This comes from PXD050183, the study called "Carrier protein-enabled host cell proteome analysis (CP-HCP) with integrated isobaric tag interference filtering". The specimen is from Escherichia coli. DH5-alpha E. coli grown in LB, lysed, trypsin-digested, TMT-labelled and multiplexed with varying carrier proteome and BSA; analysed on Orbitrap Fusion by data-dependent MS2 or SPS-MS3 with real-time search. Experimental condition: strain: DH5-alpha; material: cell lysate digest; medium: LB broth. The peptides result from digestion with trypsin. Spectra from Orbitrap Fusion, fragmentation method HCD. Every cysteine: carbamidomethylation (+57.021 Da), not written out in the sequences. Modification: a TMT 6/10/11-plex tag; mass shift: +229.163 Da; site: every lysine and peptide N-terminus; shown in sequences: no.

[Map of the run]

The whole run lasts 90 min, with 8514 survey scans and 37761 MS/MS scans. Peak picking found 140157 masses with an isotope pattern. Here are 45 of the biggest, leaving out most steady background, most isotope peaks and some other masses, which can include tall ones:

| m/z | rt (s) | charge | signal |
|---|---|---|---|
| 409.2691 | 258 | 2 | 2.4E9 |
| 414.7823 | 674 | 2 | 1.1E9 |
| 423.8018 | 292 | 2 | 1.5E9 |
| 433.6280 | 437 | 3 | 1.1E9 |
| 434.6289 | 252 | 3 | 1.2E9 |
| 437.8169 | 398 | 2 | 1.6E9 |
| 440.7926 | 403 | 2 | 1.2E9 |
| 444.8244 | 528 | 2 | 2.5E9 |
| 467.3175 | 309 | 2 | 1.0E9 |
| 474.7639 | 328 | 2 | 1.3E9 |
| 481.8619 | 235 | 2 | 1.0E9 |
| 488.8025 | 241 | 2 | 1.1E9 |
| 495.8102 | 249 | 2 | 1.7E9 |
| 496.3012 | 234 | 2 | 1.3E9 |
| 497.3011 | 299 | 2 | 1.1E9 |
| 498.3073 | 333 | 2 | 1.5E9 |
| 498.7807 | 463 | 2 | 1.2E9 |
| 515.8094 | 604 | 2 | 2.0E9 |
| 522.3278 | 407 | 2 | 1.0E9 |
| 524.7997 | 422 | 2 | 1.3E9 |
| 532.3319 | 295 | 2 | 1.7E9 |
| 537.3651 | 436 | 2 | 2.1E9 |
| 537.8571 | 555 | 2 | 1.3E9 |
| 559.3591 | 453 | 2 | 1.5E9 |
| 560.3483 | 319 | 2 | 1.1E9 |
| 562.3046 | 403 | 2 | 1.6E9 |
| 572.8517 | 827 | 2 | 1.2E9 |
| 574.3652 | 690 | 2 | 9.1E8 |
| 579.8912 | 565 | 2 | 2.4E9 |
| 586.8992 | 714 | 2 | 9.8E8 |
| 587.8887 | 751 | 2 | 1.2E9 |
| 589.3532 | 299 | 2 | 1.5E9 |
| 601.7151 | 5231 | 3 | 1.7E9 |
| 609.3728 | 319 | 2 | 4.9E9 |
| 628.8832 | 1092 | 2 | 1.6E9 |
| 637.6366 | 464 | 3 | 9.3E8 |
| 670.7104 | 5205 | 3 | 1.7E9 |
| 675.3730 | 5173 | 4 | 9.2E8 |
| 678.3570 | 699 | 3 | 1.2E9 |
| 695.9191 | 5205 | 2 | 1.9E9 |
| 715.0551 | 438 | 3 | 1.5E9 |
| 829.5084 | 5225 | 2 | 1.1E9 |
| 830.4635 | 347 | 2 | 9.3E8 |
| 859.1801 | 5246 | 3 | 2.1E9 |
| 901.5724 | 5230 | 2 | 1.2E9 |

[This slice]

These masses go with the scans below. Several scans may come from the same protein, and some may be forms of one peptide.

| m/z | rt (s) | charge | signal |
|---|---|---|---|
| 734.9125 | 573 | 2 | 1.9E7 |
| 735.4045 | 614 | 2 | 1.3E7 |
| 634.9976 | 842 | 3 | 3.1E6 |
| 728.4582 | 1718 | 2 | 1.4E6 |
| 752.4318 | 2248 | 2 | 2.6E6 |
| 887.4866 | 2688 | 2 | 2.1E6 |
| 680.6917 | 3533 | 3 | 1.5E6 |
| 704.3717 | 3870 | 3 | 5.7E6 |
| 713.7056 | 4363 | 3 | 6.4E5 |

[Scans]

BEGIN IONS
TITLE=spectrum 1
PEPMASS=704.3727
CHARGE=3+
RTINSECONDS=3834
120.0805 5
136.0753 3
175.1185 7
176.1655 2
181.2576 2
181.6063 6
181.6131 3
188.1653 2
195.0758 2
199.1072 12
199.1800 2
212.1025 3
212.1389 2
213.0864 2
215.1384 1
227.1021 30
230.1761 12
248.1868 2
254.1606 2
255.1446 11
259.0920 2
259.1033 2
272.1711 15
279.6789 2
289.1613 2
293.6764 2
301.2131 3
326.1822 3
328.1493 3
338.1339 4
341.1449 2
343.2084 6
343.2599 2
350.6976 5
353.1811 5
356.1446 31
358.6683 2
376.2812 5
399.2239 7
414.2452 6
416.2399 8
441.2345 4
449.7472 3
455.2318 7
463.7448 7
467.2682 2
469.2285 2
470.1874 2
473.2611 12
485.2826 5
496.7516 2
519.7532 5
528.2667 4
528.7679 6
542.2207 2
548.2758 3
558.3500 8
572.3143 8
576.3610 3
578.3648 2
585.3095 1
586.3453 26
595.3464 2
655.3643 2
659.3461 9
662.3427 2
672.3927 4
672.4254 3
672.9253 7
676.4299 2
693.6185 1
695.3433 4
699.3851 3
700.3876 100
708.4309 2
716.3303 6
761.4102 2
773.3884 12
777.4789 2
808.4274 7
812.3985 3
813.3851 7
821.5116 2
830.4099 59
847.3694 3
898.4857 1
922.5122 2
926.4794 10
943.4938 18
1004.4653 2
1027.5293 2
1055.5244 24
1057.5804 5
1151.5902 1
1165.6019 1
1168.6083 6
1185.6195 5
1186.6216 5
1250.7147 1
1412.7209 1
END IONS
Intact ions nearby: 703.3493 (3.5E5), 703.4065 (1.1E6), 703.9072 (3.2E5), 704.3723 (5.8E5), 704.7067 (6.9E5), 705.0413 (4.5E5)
Top candidate: ADGINPEELLGNSSAAAPR (99%)
Identified fragments: y1 at 175.1185; PE-CO internal at 199.1072; NP internal at 212.1025; PE internal at 227.1021; y2-H2O at 254.1606; y2-NH3 at 255.1446; EE internal at 259.0920; GNS internal at 259.1033; y2 at 272.1711; y3-NH3 at 326.1822; PEE-H2O internal at 338.1339; NPE internal at 341.1449; y3 at 343.2084; PEE internal at 356.1446; y4 at 414.2452; PEEL internal at 469.2285; NPEE internal at 470.1874; y5 at 485.2826; y6 at 572.3143; y7 at 659.3461; b5 at 700.3876; y8 at 773.3884; y9-H2O at 812.3985; y9-NH3 at 813.3851; y9 at 830.4099; a7 at 898.4857; b7 at 926.4794; y10 at 943.4938; a8 at 1027.5293; b8 at 1055.5244; b9 at 1168.6083; y12 at 1185.6195; y12 M+1 at 1186.6216

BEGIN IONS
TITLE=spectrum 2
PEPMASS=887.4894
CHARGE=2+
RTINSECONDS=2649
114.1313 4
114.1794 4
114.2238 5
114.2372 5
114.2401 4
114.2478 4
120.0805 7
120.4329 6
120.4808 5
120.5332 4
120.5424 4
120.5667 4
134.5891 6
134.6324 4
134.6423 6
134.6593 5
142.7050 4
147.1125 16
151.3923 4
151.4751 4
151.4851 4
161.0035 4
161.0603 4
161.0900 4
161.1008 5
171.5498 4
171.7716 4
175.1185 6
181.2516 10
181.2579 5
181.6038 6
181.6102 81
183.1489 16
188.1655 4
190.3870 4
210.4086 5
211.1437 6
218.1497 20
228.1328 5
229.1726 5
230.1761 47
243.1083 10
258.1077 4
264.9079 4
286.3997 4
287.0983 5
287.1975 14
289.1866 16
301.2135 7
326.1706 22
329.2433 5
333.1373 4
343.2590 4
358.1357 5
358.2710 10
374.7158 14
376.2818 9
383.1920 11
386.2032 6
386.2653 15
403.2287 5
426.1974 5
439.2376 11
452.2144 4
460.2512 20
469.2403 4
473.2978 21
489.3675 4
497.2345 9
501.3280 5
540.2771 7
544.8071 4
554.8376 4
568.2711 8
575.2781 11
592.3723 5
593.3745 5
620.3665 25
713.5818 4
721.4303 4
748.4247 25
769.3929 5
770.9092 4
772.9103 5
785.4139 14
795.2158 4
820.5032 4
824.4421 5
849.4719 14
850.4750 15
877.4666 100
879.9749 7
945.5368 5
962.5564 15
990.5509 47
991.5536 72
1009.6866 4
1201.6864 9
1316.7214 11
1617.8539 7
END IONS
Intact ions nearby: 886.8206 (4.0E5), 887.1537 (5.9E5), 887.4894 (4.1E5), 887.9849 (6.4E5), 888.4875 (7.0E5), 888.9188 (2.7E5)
Top candidate: none found

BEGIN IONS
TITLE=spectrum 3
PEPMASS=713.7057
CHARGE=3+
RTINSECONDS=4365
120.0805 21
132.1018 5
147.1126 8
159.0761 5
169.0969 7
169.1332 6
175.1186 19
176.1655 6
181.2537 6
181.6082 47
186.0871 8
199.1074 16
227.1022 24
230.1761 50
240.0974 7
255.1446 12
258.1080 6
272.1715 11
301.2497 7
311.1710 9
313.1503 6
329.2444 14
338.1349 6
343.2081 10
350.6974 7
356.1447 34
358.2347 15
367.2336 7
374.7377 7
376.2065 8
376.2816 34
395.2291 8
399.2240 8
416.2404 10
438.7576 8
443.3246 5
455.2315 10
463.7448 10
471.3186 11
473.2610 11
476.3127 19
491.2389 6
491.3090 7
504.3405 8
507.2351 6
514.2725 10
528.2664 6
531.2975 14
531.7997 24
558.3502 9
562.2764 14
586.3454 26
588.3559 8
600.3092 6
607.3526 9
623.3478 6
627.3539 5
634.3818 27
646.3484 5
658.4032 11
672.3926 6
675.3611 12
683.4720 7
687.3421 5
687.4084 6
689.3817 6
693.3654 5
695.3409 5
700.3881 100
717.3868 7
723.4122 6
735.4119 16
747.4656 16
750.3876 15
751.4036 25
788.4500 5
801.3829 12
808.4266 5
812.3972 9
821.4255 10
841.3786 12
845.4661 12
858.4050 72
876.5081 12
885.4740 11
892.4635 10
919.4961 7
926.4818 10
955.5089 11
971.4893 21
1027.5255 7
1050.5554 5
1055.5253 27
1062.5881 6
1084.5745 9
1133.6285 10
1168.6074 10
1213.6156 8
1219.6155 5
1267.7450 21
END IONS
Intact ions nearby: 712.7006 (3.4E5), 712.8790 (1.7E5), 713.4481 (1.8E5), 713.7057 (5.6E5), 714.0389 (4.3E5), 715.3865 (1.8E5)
Against scan 1, the neutral mass is about 28.00 Da heavier. Shared peaks include that scan's b5, b7, b8, b9, y1, y2 and y3. Moved by the same mass: scan 1's y6 to 600.3092, y7 to 687.3421, y8 to 801.3829, y9 to 858.4050, y10 to 971.4893.
Top candidate: ADGINPEELLGNSS(fo)AAAPR (80%); or ADGINPEELLGNS(fo)SAAAPR (5%); or other (15%)
Identified fragments under the best match: y1 at 175.1186; S(fo)AA-H2O internal at 240.0974; y2-NH3 at 255.1446; S(fo)AA internal at 258.1080; y2 at 272.1715; AAAP internal at 311.1710; PEE-H2O internal at 338.1349; y3 at 343.2081; PEE internal at 356.1447; b2 at 416.2404; b3 at 473.2610; b4 at 586.3454; y6 at 600.3092; a5 at 672.3926; y7 at 687.3421; b5 at 700.3881; y8 at 801.3829; y9-NH3 at 841.3786; y9 at 858.4050; b7 at 926.4818; y10 at 971.4893; a8 at 1027.5255; b8 at 1055.5253; y11 at 1084.5745; b9 at 1168.6074; y12 at 1213.6156

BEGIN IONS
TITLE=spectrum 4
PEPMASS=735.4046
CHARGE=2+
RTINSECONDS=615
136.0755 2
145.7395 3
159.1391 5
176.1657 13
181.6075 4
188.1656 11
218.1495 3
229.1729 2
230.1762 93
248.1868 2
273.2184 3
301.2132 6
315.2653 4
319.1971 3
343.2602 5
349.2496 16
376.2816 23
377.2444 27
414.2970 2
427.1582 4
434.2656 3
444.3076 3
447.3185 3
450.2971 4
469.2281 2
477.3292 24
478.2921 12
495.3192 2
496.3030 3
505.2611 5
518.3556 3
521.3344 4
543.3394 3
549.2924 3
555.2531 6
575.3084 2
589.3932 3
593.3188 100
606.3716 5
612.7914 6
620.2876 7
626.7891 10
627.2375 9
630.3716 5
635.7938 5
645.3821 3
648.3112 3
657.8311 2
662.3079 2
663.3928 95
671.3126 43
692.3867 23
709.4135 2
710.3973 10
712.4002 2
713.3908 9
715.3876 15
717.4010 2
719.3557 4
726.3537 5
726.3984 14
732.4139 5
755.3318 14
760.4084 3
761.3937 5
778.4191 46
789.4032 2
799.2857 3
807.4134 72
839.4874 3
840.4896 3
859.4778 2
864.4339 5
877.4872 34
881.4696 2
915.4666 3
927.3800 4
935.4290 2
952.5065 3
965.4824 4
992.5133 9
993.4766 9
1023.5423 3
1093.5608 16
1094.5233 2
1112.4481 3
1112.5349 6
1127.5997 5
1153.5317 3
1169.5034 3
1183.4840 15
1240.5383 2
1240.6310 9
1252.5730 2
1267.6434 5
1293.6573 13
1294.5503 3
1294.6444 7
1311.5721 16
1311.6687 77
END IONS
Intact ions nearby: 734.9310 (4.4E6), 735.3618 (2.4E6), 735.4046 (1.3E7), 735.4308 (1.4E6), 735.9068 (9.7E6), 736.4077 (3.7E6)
Top candidate: FTDVN(deam)GETK (99%)
Identified fragments: a1 at 349.2496; y1 at 376.2816; b1 at 377.2444; a2 at 450.2971; y2 at 477.3292; b2 at 478.2921; b3-H2O at 575.3084; b3 at 593.3188; y3 at 606.3716; y4-H2O at 645.3821; y4 at 663.3928; b4 at 692.3867; parent-H2O^2+ at 726.3984; y5-H2O at 760.4084; y5-NH3 at 761.3937; y5 at 778.4191; b5-H2O at 789.4032; b5 at 807.4134; y6-H2O at 859.4778; b6 at 864.4339; y6 at 877.4872; a7 at 965.4824; y7 at 992.5133; b7 at 993.4766; y8 at 1093.5608; b8 at 1094.5233

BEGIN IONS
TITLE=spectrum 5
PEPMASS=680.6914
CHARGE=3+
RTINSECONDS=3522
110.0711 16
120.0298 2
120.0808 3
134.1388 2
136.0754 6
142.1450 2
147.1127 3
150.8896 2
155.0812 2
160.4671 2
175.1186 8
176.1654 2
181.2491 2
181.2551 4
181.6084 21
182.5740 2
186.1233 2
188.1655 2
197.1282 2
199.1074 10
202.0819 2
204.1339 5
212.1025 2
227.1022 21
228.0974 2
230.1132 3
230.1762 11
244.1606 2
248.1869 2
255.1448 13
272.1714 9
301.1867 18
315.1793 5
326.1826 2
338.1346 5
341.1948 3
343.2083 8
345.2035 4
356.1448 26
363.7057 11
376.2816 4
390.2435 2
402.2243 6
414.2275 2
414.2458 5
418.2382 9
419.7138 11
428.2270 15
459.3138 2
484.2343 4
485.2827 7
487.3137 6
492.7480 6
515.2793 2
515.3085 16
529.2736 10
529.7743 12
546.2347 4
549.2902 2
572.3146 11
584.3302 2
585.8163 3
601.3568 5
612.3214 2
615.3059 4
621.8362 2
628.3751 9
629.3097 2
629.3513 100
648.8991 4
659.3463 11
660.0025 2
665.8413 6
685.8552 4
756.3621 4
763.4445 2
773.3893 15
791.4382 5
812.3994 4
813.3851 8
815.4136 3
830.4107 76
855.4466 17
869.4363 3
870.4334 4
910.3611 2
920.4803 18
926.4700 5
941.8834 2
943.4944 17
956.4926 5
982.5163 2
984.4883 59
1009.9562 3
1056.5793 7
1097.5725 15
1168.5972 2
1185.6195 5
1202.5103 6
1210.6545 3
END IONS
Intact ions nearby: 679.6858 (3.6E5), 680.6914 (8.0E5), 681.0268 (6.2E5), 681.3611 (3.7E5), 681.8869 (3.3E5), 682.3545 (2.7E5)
Against scan 1, this peptide measures about 71.04 Da lighter. Shared peaks include that scan's y4, y5, y6, y7, y8, y9, y10 and y12. Shifted by that mass: that scan's b5 to 629.3513 (b4 here), b7 to 855.4466 (b6 here), b8 to 984.4883 (b7 here), b9 to 1097.5725 (b8 here).
Top candidate: DGINPEELLGNSSAAAPR (99%)
Identified fragments: y1 at 175.1186; PE-CO internal at 199.1074; NS internal at 202.0819; NP internal at 212.1025; PE internal at 227.1022; SAA internal at 230.1132; y2-NH3 at 255.1448; y2 at 272.1714; y3-NH3 at 326.1826; PEE-H2O internal at 338.1346; y3 at 343.2083; PEE internal at 356.1448; y4 at 414.2458; y5 at 485.2827; y6 at 572.3146; b4-NH3 at 612.3214; b4 at 629.3513; y7 at 659.3463; y8-NH3 at 756.3621; y8 at 773.3893; y9-H2O at 812.3994; y9-NH3 at 813.3851; y9 at 830.4107; b6 at 855.4466; y10-NH3 at 926.4700; y10 at 943.4944; a7 at 956.4926; b7 at 984.4883; y11 at 1056.5793; b8 at 1097.5725; y12-NH3 at 1168.5972; y12 at 1185.6195; b9 at 1210.6545

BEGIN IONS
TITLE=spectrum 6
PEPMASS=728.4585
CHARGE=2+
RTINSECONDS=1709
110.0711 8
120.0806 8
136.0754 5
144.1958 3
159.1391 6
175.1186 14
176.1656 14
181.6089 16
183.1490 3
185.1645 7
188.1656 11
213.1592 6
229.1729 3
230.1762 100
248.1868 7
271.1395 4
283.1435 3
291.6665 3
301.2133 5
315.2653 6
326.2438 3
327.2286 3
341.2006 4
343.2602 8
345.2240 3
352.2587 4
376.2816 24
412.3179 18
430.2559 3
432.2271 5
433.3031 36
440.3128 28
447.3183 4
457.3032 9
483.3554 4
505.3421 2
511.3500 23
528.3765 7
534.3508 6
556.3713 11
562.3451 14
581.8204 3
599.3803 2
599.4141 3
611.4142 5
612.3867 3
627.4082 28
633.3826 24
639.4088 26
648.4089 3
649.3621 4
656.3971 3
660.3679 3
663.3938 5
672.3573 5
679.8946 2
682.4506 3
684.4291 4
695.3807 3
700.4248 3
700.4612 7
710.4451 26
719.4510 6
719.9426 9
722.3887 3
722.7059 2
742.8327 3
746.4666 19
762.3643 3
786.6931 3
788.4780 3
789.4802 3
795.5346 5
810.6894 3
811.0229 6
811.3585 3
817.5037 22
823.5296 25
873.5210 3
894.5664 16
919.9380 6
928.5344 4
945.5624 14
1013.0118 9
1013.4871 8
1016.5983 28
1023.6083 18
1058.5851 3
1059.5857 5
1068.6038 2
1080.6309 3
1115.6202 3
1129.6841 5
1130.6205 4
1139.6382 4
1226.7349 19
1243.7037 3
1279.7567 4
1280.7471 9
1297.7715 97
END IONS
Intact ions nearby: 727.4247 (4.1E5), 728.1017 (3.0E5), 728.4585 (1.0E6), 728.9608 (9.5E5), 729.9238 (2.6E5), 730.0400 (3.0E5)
Top candidate: PIAQALAEGK (99%)
Identified fragments: b1 at 327.2286; y1 at 376.2816; a2 at 412.3179; y2 at 433.3031; b2 at 440.3128; a3 at 483.3554; b3 at 511.3500; y3 at 562.3451; a4 at 611.4142; y4 at 633.3826; b4 at 639.4088; a5 at 682.4506; b5 at 710.4451; parent-H2O^2+ at 719.4510; parent-NH3^2+ at 719.9426; y5 at 746.4666; a6 at 795.5346; y6 at 817.5037; b6 at 823.5296; b7 at 894.5664; y7-NH3 at 928.5344; y7 at 945.5624; y8 at 1016.5983; b8 at 1023.6083; b9 at 1080.6309; y9 at 1129.6841

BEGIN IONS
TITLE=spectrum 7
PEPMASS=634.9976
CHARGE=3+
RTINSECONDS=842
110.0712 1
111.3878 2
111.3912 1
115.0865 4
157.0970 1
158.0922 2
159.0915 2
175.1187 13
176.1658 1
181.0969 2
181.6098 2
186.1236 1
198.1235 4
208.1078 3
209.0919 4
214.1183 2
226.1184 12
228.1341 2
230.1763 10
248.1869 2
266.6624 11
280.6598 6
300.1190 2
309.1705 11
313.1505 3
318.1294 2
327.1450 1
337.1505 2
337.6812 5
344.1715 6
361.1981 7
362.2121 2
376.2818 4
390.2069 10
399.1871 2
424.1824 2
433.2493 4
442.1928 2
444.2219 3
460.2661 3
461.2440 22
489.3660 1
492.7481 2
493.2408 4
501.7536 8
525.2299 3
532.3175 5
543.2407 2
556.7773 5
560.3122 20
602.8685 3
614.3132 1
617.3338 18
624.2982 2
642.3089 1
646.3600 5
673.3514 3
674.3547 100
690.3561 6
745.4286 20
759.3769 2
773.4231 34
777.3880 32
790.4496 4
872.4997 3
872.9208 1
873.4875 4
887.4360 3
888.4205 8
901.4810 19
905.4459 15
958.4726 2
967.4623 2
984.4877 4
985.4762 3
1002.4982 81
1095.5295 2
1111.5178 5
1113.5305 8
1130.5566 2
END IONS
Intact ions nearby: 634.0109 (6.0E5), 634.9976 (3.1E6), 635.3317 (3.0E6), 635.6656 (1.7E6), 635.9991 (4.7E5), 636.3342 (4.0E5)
Top candidate: none found

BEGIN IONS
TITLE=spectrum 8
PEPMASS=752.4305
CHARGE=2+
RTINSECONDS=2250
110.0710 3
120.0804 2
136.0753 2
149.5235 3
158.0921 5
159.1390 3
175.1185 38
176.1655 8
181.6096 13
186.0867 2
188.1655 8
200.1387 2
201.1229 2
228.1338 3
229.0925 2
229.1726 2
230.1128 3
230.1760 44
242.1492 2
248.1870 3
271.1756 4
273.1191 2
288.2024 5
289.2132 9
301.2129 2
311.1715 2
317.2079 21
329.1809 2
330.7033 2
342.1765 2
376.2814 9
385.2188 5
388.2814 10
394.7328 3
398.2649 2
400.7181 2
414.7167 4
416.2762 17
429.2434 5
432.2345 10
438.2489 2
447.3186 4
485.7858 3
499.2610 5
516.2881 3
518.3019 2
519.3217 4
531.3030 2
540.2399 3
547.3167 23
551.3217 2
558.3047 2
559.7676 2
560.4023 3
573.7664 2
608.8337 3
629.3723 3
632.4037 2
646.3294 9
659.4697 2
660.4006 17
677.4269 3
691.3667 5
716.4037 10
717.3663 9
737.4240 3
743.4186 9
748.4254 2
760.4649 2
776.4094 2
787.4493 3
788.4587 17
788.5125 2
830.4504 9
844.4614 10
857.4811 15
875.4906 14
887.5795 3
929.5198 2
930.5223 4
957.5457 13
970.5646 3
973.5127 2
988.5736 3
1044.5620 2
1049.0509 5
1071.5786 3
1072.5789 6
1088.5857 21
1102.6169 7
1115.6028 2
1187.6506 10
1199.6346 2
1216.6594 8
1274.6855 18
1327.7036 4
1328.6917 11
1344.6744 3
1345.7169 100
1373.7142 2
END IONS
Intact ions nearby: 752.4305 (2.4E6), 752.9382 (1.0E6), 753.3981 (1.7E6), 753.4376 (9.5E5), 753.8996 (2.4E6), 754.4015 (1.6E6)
Top candidate: SVMLQSLNNIR (99%)
Identified fragments: y1-NH3 at 158.0921; y1 at 175.1185; LN-CO internal at 200.1387; SL internal at 201.1229; LN internal at 228.1338; NN internal at 229.0925; LQ internal at 242.1492; y2-NH3 at 271.1756; y2 at 288.2024; LQS-H2O internal at 311.1715; b1 at 317.2079; LQS internal at 329.1809; LNN internal at 342.1765; y3-NH3 at 385.2188; a2 at 388.2814; b2-H2O at 398.2649; b2 at 416.2762; y4-NH3 at 499.2610; y4 at 516.2881; a3 at 519.3217; b3 at 547.3167; y5 at 629.3723; a4 at 632.4037; b4 at 660.4006; y6 at 716.4037; parent-H2O^2+ at 743.4186; a5 at 760.4649; b5 at 788.4587; y7 at 844.4614; b6-H2O at 857.4811; b6 at 875.4906; y8 at 957.5457; b7-H2O at 970.5646; b7 at 988.5736; y9-NH3 at 1071.5786; y9 at 1088.5857; b8 at 1102.6169; y10 at 1187.6506; b9-NH3 at 1199.6346; b9 at 1216.6594

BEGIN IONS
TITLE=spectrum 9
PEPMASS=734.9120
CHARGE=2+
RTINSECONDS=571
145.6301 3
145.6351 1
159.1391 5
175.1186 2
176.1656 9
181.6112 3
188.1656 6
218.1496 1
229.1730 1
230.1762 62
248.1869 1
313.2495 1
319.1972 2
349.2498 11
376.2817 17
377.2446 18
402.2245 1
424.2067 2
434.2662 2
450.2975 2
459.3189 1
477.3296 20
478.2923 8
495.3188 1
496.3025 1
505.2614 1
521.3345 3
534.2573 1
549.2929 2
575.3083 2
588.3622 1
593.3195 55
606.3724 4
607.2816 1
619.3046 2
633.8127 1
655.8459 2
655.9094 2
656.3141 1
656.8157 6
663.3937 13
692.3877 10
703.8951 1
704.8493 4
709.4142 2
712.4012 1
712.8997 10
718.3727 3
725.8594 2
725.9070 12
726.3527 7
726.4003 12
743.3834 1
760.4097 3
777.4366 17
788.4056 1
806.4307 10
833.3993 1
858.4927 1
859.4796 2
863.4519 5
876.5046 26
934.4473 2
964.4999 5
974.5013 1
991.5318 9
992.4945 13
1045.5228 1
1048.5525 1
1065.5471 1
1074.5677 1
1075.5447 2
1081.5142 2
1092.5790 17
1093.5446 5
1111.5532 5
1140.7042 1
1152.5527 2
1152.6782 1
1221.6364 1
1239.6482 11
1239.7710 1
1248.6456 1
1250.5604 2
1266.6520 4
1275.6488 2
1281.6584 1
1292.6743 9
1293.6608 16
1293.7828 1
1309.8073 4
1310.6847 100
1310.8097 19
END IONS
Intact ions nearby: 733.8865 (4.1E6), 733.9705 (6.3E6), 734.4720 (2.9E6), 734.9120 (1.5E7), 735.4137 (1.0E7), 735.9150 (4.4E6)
Against scan 4, the neutral mass is about 0.99 Da lighter. Recurring here: scan 4's b1, b2, b3, b4, y1, y2, y3 and y4. Moved by the same mass: that scan's b5 to 806.4307, b6 to 863.4519, b7 to 992.4945, b8 to 1093.5446, y5 to 777.4366.
Top candidate: FTDVNGETK (99%)
Identified fragments: a1 at 349.2498; y1 at 376.2817; b1 at 377.2446; a2 at 450.2975; y2-H2O at 459.3189; y2 at 477.3296; b2 at 478.2923; b3-H2O at 575.3083; y3-H2O at 588.3622; b3 at 593.3195; y3 at 606.3724; y4 at 663.3937; b4 at 692.3877; parent-H2O^2+ at 725.9070; parent-NH3^2+ at 726.4003; y5-NH3 at 760.4097; y5 at 777.4366; b5 at 806.4307; y6-H2O at 858.4927; y6-NH3 at 859.4796; b6 at 863.4519; y6 at 876.5046; a7 at 964.4999; y7-NH3 at 974.5013; y7 at 991.5318; b7 at 992.4945; a8 at 1065.5471; y8-H2O at 1074.5677; b8-H2O at 1075.5447; y8 at 1092.5790; b8 at 1093.5446

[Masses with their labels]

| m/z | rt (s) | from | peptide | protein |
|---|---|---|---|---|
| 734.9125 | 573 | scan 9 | FTDVNGETK | stpA |
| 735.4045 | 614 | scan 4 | FTDVN(deam)GETK | stpA |
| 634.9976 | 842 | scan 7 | unlabelled | - |
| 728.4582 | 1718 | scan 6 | PIAQALAEGK | stpA |
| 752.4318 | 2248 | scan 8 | SVMLQSLNNIR | stpA |
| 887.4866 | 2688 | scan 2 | unlabelled | - |
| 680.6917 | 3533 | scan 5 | DGINPEELLGNSSAAAPR | stpA |
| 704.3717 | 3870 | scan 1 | ADGINPEELLGNSSAAAPR | stpA |
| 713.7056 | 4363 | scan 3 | ADGINPEELLGNSS(fo)AAAPR (site uncertain) | stpA |

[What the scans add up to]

- Scans 1, 3, 4, 5, 6, 8 and 9: 5 peptides of DNA-binding protein StpA (stpA, P0ACG2). These scans cover residues 2-12, 67-85, 99-107 and 118-127 of its 134 residues.